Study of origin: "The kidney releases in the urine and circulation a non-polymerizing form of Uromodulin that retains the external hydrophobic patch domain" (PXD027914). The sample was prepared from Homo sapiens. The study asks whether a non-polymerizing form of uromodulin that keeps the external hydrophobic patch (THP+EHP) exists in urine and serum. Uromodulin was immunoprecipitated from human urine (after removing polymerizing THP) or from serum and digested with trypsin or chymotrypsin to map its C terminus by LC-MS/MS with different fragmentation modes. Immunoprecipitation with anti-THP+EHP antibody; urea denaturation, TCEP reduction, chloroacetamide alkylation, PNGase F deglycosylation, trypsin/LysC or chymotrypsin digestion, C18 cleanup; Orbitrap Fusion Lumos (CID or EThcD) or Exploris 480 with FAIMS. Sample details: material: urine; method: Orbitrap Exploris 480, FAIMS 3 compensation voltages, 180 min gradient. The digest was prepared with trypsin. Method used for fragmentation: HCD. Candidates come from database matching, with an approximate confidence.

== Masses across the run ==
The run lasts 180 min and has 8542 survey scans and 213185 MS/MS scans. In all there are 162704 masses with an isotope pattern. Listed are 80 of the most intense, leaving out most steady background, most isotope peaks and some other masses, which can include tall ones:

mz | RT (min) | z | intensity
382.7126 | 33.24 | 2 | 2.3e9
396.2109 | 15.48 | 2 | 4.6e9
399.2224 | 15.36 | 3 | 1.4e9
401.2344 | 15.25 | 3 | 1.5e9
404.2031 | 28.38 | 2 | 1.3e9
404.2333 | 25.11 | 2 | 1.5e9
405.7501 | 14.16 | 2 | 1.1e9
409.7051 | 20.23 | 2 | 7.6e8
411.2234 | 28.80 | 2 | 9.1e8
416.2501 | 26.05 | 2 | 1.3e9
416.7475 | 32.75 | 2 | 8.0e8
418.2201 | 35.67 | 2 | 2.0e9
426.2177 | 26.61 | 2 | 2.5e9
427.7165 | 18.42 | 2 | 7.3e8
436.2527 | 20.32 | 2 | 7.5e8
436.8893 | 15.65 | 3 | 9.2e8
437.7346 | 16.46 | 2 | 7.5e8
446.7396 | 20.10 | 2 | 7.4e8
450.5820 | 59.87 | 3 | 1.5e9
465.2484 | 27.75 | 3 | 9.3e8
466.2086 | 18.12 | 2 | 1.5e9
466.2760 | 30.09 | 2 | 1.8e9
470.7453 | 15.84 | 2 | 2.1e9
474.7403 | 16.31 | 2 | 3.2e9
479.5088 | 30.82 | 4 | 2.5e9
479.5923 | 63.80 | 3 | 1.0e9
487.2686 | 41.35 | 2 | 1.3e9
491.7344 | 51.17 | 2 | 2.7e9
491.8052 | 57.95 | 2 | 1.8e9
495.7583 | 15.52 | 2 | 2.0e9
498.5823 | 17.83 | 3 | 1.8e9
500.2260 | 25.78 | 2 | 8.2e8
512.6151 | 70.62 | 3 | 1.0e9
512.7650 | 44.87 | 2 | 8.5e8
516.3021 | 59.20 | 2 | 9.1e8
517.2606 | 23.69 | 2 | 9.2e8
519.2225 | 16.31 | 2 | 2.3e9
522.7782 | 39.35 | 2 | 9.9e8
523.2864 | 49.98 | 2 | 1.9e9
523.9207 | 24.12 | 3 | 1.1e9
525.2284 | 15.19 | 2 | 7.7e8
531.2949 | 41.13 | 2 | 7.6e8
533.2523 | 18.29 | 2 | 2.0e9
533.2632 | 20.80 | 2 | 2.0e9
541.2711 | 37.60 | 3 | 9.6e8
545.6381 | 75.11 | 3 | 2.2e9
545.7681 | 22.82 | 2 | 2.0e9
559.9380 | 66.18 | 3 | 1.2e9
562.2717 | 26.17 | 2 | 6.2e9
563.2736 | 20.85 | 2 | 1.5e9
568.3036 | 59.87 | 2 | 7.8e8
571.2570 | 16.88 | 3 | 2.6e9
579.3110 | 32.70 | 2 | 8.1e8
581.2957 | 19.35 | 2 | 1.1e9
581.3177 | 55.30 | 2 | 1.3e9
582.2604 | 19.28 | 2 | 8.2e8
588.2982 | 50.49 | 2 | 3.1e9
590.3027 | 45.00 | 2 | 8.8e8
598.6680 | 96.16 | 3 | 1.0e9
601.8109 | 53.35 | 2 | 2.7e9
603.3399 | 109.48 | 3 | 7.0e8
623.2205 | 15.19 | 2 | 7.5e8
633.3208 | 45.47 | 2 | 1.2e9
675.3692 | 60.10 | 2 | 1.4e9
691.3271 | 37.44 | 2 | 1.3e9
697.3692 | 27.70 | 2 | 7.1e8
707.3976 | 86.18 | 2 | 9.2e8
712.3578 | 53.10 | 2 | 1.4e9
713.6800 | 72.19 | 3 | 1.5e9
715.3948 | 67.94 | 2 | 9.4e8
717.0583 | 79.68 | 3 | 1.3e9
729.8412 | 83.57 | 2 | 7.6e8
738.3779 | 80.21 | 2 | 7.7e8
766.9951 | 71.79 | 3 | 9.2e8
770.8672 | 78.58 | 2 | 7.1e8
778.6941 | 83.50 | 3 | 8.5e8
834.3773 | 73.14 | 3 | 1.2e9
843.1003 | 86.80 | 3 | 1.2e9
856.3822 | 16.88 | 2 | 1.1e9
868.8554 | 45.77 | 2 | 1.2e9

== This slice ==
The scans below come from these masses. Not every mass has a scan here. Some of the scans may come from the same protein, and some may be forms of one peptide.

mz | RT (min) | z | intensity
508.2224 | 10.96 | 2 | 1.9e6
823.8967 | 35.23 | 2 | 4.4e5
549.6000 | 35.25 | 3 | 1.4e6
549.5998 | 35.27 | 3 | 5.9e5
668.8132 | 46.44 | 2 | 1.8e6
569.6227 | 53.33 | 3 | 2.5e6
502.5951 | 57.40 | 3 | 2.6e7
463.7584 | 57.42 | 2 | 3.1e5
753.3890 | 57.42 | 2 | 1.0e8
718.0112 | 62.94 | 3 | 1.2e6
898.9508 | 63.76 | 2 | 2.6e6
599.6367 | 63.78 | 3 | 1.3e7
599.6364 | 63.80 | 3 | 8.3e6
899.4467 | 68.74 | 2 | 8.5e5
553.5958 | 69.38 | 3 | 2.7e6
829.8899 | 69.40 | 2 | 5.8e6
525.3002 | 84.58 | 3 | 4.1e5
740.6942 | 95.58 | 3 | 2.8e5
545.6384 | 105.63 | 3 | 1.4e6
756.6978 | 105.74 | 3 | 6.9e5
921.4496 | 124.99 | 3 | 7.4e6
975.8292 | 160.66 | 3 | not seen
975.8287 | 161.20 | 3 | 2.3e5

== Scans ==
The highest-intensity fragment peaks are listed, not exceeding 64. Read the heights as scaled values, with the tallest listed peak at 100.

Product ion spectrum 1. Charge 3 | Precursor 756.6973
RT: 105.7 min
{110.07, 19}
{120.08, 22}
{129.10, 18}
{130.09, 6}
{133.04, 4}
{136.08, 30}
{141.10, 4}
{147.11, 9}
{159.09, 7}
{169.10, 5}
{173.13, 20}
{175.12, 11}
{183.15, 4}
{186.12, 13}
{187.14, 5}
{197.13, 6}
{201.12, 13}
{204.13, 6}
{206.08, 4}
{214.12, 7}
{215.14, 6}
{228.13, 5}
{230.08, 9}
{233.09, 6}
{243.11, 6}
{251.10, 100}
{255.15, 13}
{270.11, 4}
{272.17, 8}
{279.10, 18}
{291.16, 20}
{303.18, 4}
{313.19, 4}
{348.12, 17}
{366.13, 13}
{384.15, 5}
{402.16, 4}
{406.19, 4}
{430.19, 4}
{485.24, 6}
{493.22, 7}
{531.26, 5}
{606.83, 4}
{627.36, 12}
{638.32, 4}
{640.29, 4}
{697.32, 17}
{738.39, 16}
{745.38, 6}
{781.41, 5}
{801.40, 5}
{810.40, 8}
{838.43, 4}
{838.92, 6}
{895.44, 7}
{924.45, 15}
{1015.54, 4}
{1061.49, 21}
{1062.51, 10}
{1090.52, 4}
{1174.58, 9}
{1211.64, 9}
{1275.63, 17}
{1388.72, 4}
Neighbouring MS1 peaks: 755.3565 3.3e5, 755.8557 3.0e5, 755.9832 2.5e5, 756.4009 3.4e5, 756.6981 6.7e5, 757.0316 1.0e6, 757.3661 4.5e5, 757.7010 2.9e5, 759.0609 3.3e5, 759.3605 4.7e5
Labelled peaks:
m/z 147.11: y1
m/z 204.13: y2
m/z 291.16: y3
m/z 406.19: y4
m/z 493.22: y5
m/z 640.29: y6
m/z 697.32: y7
m/z 810.40: y8
m/z 924.45: y9
m/z 1061.49: y10
m/z 531.26: y10++
m/z 1174.58: y11
m/z 1275.63: y12
m/z 638.32: y12++
m/z 1388.72: y13
m/z 745.38: y14++
m/z 838.43: y16++
m/z 895.44: y17++
m/z 279.10: b2
m/z 366.13: b3
m/z 129.10: y1-H2O
m/z 130.09: y1-NH3
m/z 186.12: y2-H2O
m/z 348.12: b3-H2O
m/z 251.10: a2
m/z 173.13: int(SL-CO)
m/z 187.14: int(TI-CO)
m/z 197.13: int(TI-H2O)
m/z 201.12: int(SL)
m/z 215.14: int(TI)
m/z 228.13: int(LN)
m/z 230.08: int(ND)
m/z 402.16: int(NDAT)
m/z 430.19: int(SLND)
m/z 110.07: Imm-H
m/z 120.08: Imm-F
m/z 136.08: Imm-Y
Peptide call: N[Deamidated]YSLNDATITLHNIGFSDSGK
Certainty: 90%

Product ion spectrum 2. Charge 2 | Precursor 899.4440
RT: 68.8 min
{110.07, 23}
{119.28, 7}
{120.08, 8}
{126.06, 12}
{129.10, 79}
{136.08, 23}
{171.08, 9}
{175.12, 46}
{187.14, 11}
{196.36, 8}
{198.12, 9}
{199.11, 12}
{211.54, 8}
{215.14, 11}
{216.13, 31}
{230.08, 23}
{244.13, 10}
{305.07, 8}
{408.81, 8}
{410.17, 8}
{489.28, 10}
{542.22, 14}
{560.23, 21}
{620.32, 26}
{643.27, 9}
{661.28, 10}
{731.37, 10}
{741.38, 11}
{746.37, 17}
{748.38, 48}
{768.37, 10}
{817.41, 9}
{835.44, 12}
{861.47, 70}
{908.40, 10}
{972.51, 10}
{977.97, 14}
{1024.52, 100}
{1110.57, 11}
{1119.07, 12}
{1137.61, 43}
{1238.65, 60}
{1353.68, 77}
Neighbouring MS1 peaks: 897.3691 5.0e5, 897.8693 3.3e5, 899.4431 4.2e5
Labelled peaks:
m/z 175.12: y1
m/z 489.28: y4
m/z 620.32: y5
m/z 748.38: y6
m/z 861.47: y7
m/z 1024.52: y8
m/z 1137.61: y9
m/z 1238.65: y10
m/z 1353.68: y11
m/z 741.38: y12++
m/z 230.08: b2
m/z 560.23: b5
m/z 661.28: b6
m/z 542.22: b5-H2O
m/z 643.27: b6-H2O
m/z 187.14: int(TL-CO)
m/z 198.12: int(SK-H2O)
m/z 215.14: int(TL)
m/z 216.13: int(SK)
m/z 244.13: int(KN[Deamidated])
m/z 136.08: Imm-Y
Peptide call: DNSKN[Deamidated]TLYLQMNSLR
Certainty: 99%

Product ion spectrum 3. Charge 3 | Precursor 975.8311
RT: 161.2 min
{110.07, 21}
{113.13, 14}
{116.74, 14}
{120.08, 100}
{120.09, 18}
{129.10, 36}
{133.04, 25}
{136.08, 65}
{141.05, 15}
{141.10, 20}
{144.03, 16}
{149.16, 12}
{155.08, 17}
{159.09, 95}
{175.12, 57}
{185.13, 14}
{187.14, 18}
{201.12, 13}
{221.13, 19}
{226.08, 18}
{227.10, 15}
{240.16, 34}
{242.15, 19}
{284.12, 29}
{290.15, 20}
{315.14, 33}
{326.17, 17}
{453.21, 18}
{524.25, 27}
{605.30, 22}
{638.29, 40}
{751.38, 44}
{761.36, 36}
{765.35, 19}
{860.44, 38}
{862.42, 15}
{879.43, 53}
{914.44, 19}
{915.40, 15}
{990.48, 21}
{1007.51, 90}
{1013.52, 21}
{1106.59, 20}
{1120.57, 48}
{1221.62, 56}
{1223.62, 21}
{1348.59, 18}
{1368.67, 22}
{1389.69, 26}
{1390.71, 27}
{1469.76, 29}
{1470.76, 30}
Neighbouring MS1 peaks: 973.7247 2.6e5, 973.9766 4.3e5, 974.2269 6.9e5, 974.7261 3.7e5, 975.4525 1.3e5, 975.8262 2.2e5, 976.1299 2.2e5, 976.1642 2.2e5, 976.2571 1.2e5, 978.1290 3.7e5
Labelled peaks:
m/z 175.12: y1
m/z 290.15: y2
m/z 453.21: y3
m/z 524.25: y4
m/z 638.29: y5
m/z 751.38: y6
m/z 879.43: y7
m/z 1007.51: y8
m/z 1120.57: y9
m/z 1221.62: y10
m/z 1368.67: y11
m/z 1469.76: y12
m/z 185.13: b2
m/z 914.44: b8
m/z 1013.52: b9
m/z 990.48: y8-NH3
m/z 201.12: int(VT)
m/z 242.15: int(LQ)
m/z 315.14: int(WQ)
m/z 120.08: Imm-F
m/z 136.08: Imm-Y
m/z 159.09: Imm-W
m/z 1470.76: y12 M+1
Peptide call: ALWQADTQVTSGVVTFTLQQLNAYN[Deamidated]R
Certainty: 99%

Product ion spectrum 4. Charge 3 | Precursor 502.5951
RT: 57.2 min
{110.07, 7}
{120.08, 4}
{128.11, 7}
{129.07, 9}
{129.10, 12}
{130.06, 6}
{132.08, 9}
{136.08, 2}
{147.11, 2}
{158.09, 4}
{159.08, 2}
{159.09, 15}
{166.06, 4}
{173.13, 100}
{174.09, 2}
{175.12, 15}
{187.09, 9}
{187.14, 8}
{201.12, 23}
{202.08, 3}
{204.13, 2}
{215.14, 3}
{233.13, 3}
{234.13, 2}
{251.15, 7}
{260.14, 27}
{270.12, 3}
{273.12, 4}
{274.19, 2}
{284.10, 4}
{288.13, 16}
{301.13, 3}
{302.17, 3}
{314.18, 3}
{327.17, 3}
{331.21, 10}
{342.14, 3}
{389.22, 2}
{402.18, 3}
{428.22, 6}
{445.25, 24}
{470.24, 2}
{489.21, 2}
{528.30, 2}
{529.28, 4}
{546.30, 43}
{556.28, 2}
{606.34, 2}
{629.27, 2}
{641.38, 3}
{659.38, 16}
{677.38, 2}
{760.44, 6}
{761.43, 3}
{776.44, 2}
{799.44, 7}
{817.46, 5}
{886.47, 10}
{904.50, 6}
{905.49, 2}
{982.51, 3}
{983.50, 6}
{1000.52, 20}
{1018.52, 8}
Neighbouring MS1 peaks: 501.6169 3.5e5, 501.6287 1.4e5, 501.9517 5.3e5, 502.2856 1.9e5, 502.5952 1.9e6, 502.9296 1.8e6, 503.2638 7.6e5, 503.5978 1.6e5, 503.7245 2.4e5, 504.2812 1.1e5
Labelled peaks:
m/z 175.12: y1
m/z 274.19: y2
m/z 331.21: y3
m/z 445.25: y4
m/z 546.30: y5
m/z 659.38: y6
m/z 817.46: y8
m/z 1018.52: y10
m/z 201.12: b2
m/z 302.17: b3
m/z 158.09: y1-NH3
m/z 314.18: y3-NH3
m/z 428.22: y4-NH3
m/z 529.28: y5-NH3
m/z 641.38: y6-H2O
m/z 799.44: y8-H2O
m/z 886.47: y9-H2O
m/z 1000.52: y10-H2O
m/z 470.24: b4-H2O
m/z 173.13: a2
m/z 159.08: int(GT)
m/z 174.09: int(NS-CO)
m/z 187.14: int(TL-CO)
m/z 202.08: int(NS)
m/z 215.14: int(TL)
m/z 260.14: int(TW-CO)
m/z 270.12: int(TW-H2O)
m/z 273.12: int(TNG)
m/z 288.13: int(TW)
m/z 301.13: int(WN)
m/z 402.18: int(TWN)
m/z 489.21: int(TWNS)
m/z 159.09: Imm-W
Peptide call: TVTWNSGTLTNGVR
Certainty: 99%

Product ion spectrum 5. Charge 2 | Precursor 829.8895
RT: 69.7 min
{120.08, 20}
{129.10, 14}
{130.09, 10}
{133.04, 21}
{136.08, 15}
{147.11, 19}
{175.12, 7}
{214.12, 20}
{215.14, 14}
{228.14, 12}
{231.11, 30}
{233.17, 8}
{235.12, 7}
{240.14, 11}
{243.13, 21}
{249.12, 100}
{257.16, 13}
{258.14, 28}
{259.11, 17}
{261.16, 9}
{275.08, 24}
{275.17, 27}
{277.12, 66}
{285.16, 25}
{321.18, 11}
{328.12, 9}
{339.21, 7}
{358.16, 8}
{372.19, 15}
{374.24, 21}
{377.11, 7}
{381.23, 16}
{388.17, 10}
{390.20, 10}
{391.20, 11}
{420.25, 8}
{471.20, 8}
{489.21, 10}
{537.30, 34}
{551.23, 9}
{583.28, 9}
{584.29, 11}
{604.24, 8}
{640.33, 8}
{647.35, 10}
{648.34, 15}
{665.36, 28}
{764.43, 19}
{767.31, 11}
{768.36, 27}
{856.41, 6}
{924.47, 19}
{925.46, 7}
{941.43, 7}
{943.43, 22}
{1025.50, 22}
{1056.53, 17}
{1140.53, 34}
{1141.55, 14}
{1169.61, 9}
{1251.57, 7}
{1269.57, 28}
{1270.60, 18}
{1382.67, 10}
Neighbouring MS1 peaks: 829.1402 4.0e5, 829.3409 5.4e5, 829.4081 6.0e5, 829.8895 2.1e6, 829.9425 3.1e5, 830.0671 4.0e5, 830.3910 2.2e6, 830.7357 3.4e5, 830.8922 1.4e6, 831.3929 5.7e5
Labelled peaks:
m/z 147.11: y1
m/z 275.17: y2
m/z 374.24: y3
m/z 537.30: y4
m/z 665.36: y5
m/z 764.43: y6
m/z 924.47: y7
m/z 1025.50: y8
m/z 1140.53: y9
m/z 1269.57: y10
m/z 1382.67: y11
m/z 277.12: b2
m/z 390.20: b3
m/z 129.10: y1-H2O
m/z 130.09: y1-NH3
m/z 257.16: y2-H2O
m/z 258.14: y2-NH3
m/z 648.34: y5-NH3
m/z 1251.57: y10-H2O
m/z 259.11: b2-H2O
m/z 372.19: b3-H2O
m/z 249.12: a2
m/z 215.14: int(LE-CO)
m/z 228.14: int(VQ)
m/z 233.17: int(FL-CO)
m/z 243.13: int(LE)
m/z 261.16: int(FL)
m/z 358.16: int(LED)
m/z 377.11: int(DTC[Carbamidomethyl])
m/z 391.20: int(VQY)
m/z 551.23: int(C[Carbamidomethyl]VQY)
m/z 120.08: Imm-F
m/z 133.04: Imm-C(cam)
m/z 136.08: Imm-Y
Peptide call: EFLEDTC[Carbamidomethyl]VQYVQK
Certainty: 99%
Likely co-fragmented peptide: GGC[Carbamidomethyl]ITLISSEGYVSSK [z=2] - b3 275.08, y3 321.18, b4 388.17, y4 420.25, b5 489.21, y6 640.33, y8 856.41, y9 943.43, y11 1169.61

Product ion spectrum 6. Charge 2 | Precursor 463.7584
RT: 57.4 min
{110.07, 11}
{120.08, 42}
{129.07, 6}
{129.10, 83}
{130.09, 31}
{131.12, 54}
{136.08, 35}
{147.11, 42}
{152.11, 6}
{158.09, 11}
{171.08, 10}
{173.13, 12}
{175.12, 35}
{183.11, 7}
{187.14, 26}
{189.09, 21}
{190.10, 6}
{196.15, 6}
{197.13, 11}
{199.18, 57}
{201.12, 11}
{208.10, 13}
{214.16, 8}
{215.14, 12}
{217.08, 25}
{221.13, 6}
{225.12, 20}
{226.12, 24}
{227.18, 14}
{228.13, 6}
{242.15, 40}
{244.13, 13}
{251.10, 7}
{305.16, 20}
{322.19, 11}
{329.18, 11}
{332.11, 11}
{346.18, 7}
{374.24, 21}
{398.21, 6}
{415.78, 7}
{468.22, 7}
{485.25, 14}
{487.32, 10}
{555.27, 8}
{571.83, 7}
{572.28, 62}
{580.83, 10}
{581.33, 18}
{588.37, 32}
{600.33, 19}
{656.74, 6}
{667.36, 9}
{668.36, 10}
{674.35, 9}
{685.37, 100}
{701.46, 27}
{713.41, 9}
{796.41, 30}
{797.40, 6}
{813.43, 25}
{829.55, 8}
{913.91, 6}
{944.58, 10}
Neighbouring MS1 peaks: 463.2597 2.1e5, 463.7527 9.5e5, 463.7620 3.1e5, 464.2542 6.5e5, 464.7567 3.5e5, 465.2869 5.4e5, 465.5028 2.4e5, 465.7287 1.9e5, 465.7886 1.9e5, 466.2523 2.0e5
Labelled peaks:
m/z 175.12: y1
m/z 322.19: y2
m/z 485.25: y3
m/z 572.28: y4
m/z 685.37: y5
m/z 813.43: y6
m/z 242.15: b2
m/z 158.09: y1-NH3
m/z 305.16: y2-NH3
m/z 468.22: y3-NH3
m/z 667.36: y5-H2O
m/z 796.41: y6-NH3
m/z 398.21: y6-H2O++
m/z 225.12: b2-NH3
m/z 214.16: a2
m/z 329.18: int(QIS)
m/z 120.08: Imm-F
m/z 136.08: Imm-Y
Peptide call: LQISYFR
Certainty: 99%

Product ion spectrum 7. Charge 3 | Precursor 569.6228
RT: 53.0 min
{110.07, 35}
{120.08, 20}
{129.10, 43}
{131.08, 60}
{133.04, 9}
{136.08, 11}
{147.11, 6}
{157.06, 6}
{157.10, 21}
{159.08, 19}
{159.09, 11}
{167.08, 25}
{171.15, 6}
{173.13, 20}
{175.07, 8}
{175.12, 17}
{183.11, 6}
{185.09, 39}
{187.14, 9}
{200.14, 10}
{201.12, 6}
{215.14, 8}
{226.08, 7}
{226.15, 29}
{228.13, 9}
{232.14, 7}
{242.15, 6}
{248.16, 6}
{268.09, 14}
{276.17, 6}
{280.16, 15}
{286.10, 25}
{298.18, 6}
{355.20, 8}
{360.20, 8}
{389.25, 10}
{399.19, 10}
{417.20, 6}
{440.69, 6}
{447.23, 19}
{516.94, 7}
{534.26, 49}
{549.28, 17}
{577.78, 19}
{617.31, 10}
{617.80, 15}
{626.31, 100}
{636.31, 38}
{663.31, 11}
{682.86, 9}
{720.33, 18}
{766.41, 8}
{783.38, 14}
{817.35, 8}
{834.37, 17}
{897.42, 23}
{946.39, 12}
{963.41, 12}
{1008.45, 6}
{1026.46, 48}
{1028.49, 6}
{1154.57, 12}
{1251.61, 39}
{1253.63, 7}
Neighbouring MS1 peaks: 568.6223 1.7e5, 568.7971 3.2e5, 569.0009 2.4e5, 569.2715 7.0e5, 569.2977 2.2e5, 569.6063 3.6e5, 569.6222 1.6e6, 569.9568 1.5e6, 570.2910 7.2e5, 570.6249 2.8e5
Labelled peaks:
m/z 175.12: y1
m/z 276.17: y2
m/z 389.25: y3
m/z 549.28: y4
m/z 636.31: y5
m/z 783.38: y6
m/z 897.42: y7
m/z 1026.46: y8
m/z 1154.57: y9
m/z 577.78: y9++
m/z 1251.61: y10
m/z 626.31: y10++
m/z 682.86: y11++
m/z 516.94: y13+++
m/z 159.08: b2
m/z 1008.45: y8-H2O
m/z 617.31: y10-H2O++
m/z 617.80: y10-NH3++
m/z 131.08: a2
m/z 228.13: a3
m/z 157.10: int(PS-CO)
m/z 167.08: int(PS-H2O)
m/z 173.13: int(SI-CO)
m/z 183.11: int(SI-H2O)
m/z 185.09: int(PS)
m/z 187.14: int(LT-CO)
m/z 201.12: int(SI)
m/z 215.14: int(LT)
m/z 226.15: int(PK)
m/z 280.16: int(PSI-H2O)
m/z 298.18: int(PSI)
m/z 355.20: int(PKE)
m/z 120.08: Imm-F
m/z 133.04: Imm-C(cam)
Peptide call: SAPSIPKENFSC[Carbamidomethyl]LTR
Certainty: 99%

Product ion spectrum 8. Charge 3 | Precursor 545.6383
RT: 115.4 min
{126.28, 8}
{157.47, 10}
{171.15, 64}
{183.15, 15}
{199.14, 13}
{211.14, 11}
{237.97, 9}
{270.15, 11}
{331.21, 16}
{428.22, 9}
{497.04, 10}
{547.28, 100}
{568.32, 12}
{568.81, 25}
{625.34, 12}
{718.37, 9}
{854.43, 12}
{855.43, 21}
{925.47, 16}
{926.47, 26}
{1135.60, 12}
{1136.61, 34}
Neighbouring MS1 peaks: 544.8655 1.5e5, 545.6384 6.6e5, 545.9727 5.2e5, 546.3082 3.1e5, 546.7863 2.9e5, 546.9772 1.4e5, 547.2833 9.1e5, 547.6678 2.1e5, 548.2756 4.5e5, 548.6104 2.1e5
Labelled peaks:
m/z 568.32: y10++
m/z 625.34: y12++
m/z 718.37: y14++
m/z 199.14: b2
m/z 171.15: a2
Peptide call: VVVSGGRGLKSGENFK as its M+1 isotope
Certainty: 60%

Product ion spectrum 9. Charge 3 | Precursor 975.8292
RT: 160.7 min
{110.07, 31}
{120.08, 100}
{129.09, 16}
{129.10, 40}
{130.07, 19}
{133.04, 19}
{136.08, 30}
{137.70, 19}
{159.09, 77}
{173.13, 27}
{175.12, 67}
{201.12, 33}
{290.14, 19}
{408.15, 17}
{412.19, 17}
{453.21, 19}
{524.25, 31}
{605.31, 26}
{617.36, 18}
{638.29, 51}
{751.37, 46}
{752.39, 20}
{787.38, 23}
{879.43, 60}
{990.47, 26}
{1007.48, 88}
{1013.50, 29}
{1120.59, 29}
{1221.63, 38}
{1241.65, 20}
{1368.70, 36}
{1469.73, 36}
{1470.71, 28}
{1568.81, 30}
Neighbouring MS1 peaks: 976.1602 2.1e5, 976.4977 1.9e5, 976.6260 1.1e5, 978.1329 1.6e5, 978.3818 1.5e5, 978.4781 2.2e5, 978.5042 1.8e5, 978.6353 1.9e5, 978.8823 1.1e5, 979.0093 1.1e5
Same precursor as scan 3. The peaks in common include scan 3's y3, y4, y5, y6, y7, y9, y10 and y12.
Labelled peaks:
m/z 175.12: y1
m/z 290.14: y2
m/z 453.21: y3
m/z 524.25: y4
m/z 638.29: y5
m/z 751.37: y6
m/z 879.43: y7
m/z 1007.48: y8
m/z 1120.59: y9
m/z 1221.63: y10
m/z 1368.70: y11
m/z 1469.73: y12
m/z 1568.81: y13
m/z 1013.50: b9
m/z 990.47: y8-NH3
m/z 173.13: int(VT-CO)
m/z 201.12: int(VT)
m/z 120.08: Imm-F
m/z 136.08: Imm-Y
m/z 159.09: Imm-W
Peptide call: ALWQADTQVTSGVVTFTLQQLNAYN[Deamidated]R
Certainty: 99%

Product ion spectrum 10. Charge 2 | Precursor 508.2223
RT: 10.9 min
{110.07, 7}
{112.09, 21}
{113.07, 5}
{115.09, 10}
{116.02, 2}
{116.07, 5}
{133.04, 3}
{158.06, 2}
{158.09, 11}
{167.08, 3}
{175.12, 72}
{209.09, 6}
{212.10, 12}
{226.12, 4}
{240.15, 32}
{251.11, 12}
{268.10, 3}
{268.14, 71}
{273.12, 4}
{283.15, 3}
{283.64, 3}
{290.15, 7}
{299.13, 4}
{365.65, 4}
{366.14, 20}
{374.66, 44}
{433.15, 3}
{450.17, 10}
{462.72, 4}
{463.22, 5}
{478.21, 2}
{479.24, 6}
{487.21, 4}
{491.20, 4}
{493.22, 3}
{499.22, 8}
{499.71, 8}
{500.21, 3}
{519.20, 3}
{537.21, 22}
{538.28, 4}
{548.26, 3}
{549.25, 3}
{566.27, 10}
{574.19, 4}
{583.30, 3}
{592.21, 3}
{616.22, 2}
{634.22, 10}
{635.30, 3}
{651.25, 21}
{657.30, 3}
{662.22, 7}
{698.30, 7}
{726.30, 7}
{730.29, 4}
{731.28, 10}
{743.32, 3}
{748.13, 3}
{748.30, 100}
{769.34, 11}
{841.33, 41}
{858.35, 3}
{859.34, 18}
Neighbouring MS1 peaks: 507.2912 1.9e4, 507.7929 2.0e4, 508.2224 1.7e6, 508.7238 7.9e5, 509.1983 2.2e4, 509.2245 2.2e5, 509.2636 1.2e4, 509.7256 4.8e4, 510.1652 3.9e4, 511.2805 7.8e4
Labelled peaks:
m/z 175.12: y1
m/z 290.15: y2
m/z 450.17: y3
m/z 537.21: y4
m/z 651.25: y5
m/z 748.30: y6
m/z 374.66: y6++
m/z 268.14: b2
m/z 479.24: b4
m/z 566.27: b5
m/z 283.64: b5++
m/z 726.30: b6
m/z 841.33: b7
m/z 158.09: y1-NH3
m/z 273.12: y2-NH3
m/z 433.15: y3-NH3
m/z 519.20: y4-H2O
m/z 634.22: y5-NH3
m/z 730.29: y6-H2O
m/z 731.28: y6-NH3
m/z 365.65: y6-H2O++
m/z 366.14: y6-NH3++
m/z 251.11: b2-NH3
m/z 548.26: b5-H2O
m/z 549.25: b5-NH3
m/z 240.15: a2
m/z 698.30: a6
m/z 499.22: precursor-H2O++
m/z 499.71: precursor-NH3++
m/z 212.10: int(PN)
m/z 299.13: int(PNS)
m/z 574.19: int(PNSC[Carbamidomethyl]D)
m/z 112.09: Imm-R-NH3
m/z 133.04: Imm-C(cam)
Peptide call: [Gln->pyro-Glu]-QRPNSC[Carbamidomethyl]DR
Certainty: 99%

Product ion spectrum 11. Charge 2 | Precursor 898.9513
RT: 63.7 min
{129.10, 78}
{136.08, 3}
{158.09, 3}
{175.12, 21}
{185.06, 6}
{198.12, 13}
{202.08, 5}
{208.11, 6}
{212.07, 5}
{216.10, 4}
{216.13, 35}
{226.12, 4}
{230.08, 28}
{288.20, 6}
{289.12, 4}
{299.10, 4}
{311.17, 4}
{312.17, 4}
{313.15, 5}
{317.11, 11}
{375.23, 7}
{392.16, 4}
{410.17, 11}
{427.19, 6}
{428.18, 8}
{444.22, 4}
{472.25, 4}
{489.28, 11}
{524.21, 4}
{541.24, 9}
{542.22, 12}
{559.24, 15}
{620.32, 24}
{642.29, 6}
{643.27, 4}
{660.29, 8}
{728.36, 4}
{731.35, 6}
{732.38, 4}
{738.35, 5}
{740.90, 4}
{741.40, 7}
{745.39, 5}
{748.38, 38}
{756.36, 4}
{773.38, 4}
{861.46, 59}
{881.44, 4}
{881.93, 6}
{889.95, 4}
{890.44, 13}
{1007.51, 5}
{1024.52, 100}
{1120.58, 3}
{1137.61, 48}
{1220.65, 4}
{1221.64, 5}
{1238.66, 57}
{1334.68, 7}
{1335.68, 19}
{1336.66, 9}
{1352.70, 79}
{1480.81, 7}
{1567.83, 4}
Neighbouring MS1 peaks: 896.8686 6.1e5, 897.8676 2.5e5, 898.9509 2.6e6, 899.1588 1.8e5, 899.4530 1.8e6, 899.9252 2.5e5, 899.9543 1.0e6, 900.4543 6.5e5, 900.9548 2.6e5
Relative to scan 2, the neutral mass is about 0.99 Da lighter. The peaks in common include that scan's y1, y4, y5, y6, y7, y8, y9 and y10. Shifted by that mass, divided by the ion's charge: scan 2's b5 to 559.24, b6 to 660.29, y11 to 1352.70, y12++ to 740.90.
Labelled peaks:
m/z 175.12: y1
m/z 288.20: y2
m/z 375.23: y3
m/z 489.28: y4
m/z 620.32: y5
m/z 748.38: y6
m/z 861.46: y7
m/z 1024.52: y8
m/z 1137.61: y9
m/z 1238.66: y10
m/z 1352.70: y11
m/z 740.90: y12++
m/z 1567.83: y13
m/z 230.08: b2
m/z 317.11: b3
m/z 559.24: b5
m/z 660.29: b6
m/z 773.38: b7
m/z 158.09: y1-NH3
m/z 472.25: y4-NH3
m/z 731.35: y6-NH3
m/z 1120.58: y9-NH3
m/z 1220.65: y10-H2O
m/z 1221.64: y10-NH3
m/z 1334.68: y11-H2O
m/z 1335.68: y11-NH3
m/z 212.07: b2-H2O
m/z 299.10: b3-H2O
m/z 427.19: b4-H2O
m/z 428.18: b4-NH3
m/z 541.24: b5-H2O
m/z 542.22: b5-NH3
m/z 642.29: b6-H2O
m/z 643.27: b6-NH3
m/z 202.08: a2
m/z 289.12: a3
m/z 889.95: precursor-H2O++
m/z 890.44: precursor-NH3++
m/z 198.12: int(SK-H2O)
m/z 216.10: int(NT)
m/z 216.13: int(SK)
m/z 444.22: int(NSKN)
m/z 136.08: Imm-Y
m/z 741.40: y12++ M+1
Peptide call: DNSKNTLYLQMNSLR
Certainty: 99%

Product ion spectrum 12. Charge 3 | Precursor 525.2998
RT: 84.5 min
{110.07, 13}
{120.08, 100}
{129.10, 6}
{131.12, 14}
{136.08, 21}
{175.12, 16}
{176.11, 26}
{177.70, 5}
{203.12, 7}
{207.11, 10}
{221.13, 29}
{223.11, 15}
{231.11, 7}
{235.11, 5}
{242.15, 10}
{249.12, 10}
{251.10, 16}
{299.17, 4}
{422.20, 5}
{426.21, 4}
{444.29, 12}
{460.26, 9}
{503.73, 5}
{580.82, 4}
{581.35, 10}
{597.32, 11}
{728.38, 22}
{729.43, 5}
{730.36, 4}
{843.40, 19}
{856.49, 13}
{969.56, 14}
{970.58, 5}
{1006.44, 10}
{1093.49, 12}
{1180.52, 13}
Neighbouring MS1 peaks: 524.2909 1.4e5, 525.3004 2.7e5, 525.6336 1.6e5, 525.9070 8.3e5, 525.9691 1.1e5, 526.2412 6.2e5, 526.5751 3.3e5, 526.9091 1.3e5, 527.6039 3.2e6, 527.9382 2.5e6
Labelled peaks:
m/z 175.12: y1
m/z 444.29: y4
m/z 581.35: y5
m/z 856.49: y7
m/z 969.56: y8
m/z 242.15: b2
m/z 223.11: int(SY-CO)
m/z 251.10: int(SY)
m/z 110.07: Imm-H
m/z 120.08: Imm-F
m/z 136.08: Imm-Y
Peptide call: LQSYLLQFHGLVR
Certainty: 99%

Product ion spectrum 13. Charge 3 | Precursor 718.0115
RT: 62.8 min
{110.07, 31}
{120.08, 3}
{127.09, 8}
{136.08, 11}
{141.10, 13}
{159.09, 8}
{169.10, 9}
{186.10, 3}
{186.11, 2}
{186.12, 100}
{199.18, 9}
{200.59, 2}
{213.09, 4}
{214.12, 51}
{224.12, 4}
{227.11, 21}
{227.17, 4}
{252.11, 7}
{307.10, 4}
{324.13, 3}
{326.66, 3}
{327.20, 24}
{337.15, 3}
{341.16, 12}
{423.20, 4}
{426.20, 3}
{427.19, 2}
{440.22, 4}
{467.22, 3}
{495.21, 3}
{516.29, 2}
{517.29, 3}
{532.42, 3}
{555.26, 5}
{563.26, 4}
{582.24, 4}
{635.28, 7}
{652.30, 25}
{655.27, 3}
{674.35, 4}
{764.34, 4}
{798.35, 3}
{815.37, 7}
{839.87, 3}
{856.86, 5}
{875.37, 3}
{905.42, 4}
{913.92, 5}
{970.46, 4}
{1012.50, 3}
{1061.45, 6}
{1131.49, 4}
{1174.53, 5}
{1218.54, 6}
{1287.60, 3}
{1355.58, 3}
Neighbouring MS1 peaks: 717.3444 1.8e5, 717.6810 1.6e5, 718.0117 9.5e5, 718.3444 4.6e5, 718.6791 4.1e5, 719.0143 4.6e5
Labelled peaks:
m/z 227.11: y2
m/z 341.16: y3
m/z 440.22: y4
m/z 555.26: y5
m/z 652.30: y6
m/z 326.66: y6++
m/z 815.37: y7
m/z 1131.49: y10
m/z 1218.54: y11
m/z 1355.58: y12
m/z 856.86: y15++
m/z 214.12: b2
m/z 327.20: b3
m/z 324.13: y3-NH3
m/z 423.20: y4-NH3
m/z 635.28: y6-NH3
m/z 798.35: y7-NH3
m/z 186.12: a2
m/z 199.18: int(II-CO)
m/z 213.09: int(PD)
m/z 227.17: int(II)
m/z 252.11: int(NH)
m/z 426.20: int(PDVN)
m/z 495.21: int(WGNH)
m/z 110.07: Imm-H
m/z 136.08: Imm-Y
m/z 159.09: Imm-W
Peptide call: NVIIWGNHSSTQYPDVNHA
Certainty: 99%

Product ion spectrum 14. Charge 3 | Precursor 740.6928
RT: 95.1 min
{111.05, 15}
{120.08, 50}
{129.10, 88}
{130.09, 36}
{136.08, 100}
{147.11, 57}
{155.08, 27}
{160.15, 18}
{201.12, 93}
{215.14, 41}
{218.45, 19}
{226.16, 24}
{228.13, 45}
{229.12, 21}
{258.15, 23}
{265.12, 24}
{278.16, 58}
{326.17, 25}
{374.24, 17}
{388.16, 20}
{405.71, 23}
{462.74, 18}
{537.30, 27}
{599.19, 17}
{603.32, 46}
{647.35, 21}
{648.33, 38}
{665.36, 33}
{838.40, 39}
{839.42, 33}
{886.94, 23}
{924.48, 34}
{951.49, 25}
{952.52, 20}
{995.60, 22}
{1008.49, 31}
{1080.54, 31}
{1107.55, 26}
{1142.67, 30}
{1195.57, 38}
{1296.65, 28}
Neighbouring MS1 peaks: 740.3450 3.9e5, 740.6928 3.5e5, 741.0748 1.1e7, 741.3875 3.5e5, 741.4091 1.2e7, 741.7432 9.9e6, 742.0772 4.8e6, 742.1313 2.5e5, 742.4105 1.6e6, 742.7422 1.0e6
Compared with scan 5, the neutral mass is about 561.29 Da heavier. Shared peaks include that scan's y1, y3, y4, y5 and y7. Shifted by that mass: scan 5's b2 to 838.40 (b6 here), b3 to 951.49 (b7 here).
Labelled peaks:
m/z 147.11: y1
m/z 374.24: y3
m/z 537.30: y4
m/z 665.36: y5
m/z 924.48: y7
m/z 838.40: b6
m/z 951.49: b7
m/z 1080.54: b8
m/z 1195.57: b9
m/z 129.10: y1-H2O
m/z 130.09: y1-NH3
m/z 258.15: y2-NH3
m/z 648.33: y5-NH3
m/z 1008.49: y8-NH3
m/z 265.12: a2
m/z 228.13: int(VQ)
m/z 120.08: Imm-F
m/z 136.08: Imm-Y
Peptide call: YELREFLEDTC[Carbamidomethyl]VQYVQK
Certainty: 99%

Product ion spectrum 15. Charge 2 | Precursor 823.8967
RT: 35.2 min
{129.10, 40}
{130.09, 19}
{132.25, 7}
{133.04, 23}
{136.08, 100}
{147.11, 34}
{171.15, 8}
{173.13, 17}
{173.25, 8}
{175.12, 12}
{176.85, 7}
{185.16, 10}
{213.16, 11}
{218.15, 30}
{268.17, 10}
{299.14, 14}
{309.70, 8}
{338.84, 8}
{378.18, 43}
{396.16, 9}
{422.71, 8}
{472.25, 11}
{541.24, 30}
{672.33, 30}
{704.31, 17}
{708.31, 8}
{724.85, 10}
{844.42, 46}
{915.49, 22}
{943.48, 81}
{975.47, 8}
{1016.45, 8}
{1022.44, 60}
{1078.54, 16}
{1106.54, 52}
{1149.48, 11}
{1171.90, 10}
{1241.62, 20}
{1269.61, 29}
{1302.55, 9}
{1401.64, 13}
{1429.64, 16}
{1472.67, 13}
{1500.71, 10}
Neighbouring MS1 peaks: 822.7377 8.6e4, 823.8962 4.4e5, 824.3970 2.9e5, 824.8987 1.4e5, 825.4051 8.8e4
Labelled peaks:
m/z 147.11: y1
m/z 218.15: y2
m/z 378.18: y3
m/z 541.24: y4
m/z 704.31: y5
m/z 975.47: y8
m/z 672.33: b6
m/z 844.42: b8
m/z 422.71: b8++
m/z 943.48: b9
m/z 472.25: b9++
m/z 1106.54: b10
m/z 1269.61: b11
m/z 1429.64: b12
m/z 129.10: y1-H2O
m/z 130.09: y1-NH3
m/z 173.13: a2
m/z 915.49: a9
m/z 1241.62: a11
m/z 1401.64: a12
m/z 133.04: Imm-C(cam)
m/z 136.08: Imm-Y
Peptide call: SLRAEDTAVYYC[Carbamidomethyl]AK
Certainty: 99%

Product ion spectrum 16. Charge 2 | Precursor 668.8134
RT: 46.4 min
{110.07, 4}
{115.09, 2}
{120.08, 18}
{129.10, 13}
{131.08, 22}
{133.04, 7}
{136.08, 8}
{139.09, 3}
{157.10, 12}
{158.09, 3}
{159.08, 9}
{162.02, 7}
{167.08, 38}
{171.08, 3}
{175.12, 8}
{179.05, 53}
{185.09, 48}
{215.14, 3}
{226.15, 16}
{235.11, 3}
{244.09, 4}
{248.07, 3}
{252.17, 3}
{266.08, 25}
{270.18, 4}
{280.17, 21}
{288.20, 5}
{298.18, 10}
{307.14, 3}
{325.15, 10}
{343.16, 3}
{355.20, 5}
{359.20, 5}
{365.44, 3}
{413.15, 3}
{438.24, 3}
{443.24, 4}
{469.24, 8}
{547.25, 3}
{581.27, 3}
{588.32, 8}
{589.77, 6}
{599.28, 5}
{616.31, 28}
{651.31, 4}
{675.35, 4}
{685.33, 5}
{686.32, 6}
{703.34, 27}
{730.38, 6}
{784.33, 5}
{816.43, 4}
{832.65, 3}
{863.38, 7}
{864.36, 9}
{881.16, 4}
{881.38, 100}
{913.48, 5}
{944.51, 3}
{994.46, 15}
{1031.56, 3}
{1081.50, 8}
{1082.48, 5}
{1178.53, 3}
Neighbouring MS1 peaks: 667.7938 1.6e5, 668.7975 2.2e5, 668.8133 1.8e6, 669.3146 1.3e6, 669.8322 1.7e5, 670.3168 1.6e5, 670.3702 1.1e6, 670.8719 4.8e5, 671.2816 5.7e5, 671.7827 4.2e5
Relative to scan 7, the neutral mass is about 370.23 Da lighter. Shared peaks include scan 7's b2. Shifted by that mass: scan 7's y4 to 179.05 (y1 here), y5 to 266.08 (y2 here), y6 to 413.15 (y3 here), y9 to 784.33 (y6 here), y10 to 881.38 (y7 here).
Labelled peaks:
m/z 179.05: y1
m/z 266.08: y2
m/z 413.15: y3
m/z 784.33: y6
m/z 881.38: y7
m/z 994.46: y8
m/z 1081.50: y9
m/z 589.77: y10++
m/z 159.08: b2
m/z 343.16: b4
m/z 248.07: y2-H2O
m/z 863.38: y7-H2O
m/z 864.36: y7-NH3
m/z 581.27: y10-NH3++
m/z 325.15: b4-H2O
m/z 438.24: b5-H2O
m/z 131.08: a2
m/z 157.10: int(PS-CO)
m/z 167.08: int(PS-H2O)
m/z 185.09: int(PS)
m/z 226.15: int(PK)
m/z 235.11: int(FS)
m/z 244.09: int(EN)
m/z 280.17: int(PSI-H2O)
m/z 298.18: int(PSI)
m/z 355.20: int(PKE)
m/z 616.31: int(PKENF)
m/z 703.34: int(PKENFS)
m/z 120.08: Imm-F
m/z 133.04: Imm-C(cam)
Peptide call: SAPSIPKENFSC[Carbamidomethyl]
Certainty: 99%

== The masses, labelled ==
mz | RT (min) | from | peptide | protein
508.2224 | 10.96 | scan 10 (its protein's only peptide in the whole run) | [Gln->pyro-Glu]-QRPNSC[Carbamidomethyl]DR | LCE3D (rests on one peptide)
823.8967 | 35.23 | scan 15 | SLRAEDTAVYYC[Carbamidomethyl]AK | IGHV3-23 (or a close relative)
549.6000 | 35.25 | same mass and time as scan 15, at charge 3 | SLRAEDTAVYYC[Carbamidomethyl]AK | IGHV3-23 (or a close relative)
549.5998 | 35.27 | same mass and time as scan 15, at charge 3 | SLRAEDTAVYYC[Carbamidomethyl]AK | IGHV3-23 (or a close relative)
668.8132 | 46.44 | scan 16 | SAPSIPKENFSC[Carbamidomethyl] | MDH1
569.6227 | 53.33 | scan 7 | SAPSIPKENFSC[Carbamidomethyl]LTR | MDH1
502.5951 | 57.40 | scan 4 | TVTWNSGTLTNGVR | -
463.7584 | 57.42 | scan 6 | LQISYFR | PROCR
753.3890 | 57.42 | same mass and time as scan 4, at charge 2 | TVTWNSGTLTNGVR | -
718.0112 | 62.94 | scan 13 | NVIIWGNHSSTQYPDVNHA | MDH1
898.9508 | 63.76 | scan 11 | DNSKNTLYLQMNSLR | IGHV3-23 (or a close relative)
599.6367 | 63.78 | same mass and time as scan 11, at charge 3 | DNSKNTLYLQMNSLR | IGHV3-23 (or a close relative)
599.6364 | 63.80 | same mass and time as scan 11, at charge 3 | DNSKNTLYLQMNSLR | IGHV3-23 (or a close relative)
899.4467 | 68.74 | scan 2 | DNSKN[Deamidated]TLYLQMNSLR | IGHV3-23 (or a close relative)
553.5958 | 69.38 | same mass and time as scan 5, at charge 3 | EFLEDTC[Carbamidomethyl]VQYVQK | PROCR
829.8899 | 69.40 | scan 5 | EFLEDTC[Carbamidomethyl]VQYVQK | PROCR
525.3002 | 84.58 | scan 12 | LQSYLLQFHGLVR | PROCR
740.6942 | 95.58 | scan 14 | YELREFLEDTC[Carbamidomethyl]VQYVQK | PROCR
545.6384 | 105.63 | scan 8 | VVVSGGRGLKSGENFK as its M+1 isotope (uncertain) | ETFA, if the peptide is right
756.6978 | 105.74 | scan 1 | N[Deamidated]YSLNDATITLHNIGFSDSGK | NECTIN3
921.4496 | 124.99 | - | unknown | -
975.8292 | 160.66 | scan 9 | ALWQADTQVTSGVVTFTLQQLNAYN[Deamidated]R | PROCR
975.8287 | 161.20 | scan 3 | ALWQADTQVTSGVVTFTLQQLNAYN[Deamidated]R | PROCR

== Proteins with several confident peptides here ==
- Scans 2, 11 and 15: 2 peptides of Immunoglobulin heavy variable 3-23 (IGHV3-23, P01764). These scans cover residues 92-117 of its 117 residues. Each could also come from a close relative.
- Scans 3, 5, 6, 9, 12 and 14: 5 peptides of Endothelial protein C receptor (PROCR, Q9UNN8). These scans cover residues 31-37, 86-98, 148-173 and 176-192 of its 238 residues.
- Scans 7, 13 and 16: 3 peptides of Malate dehydrogenase, cytoplasmic (MDH1, P40925). These scans cover residues 143-157 and 180-198 of its 334 residues.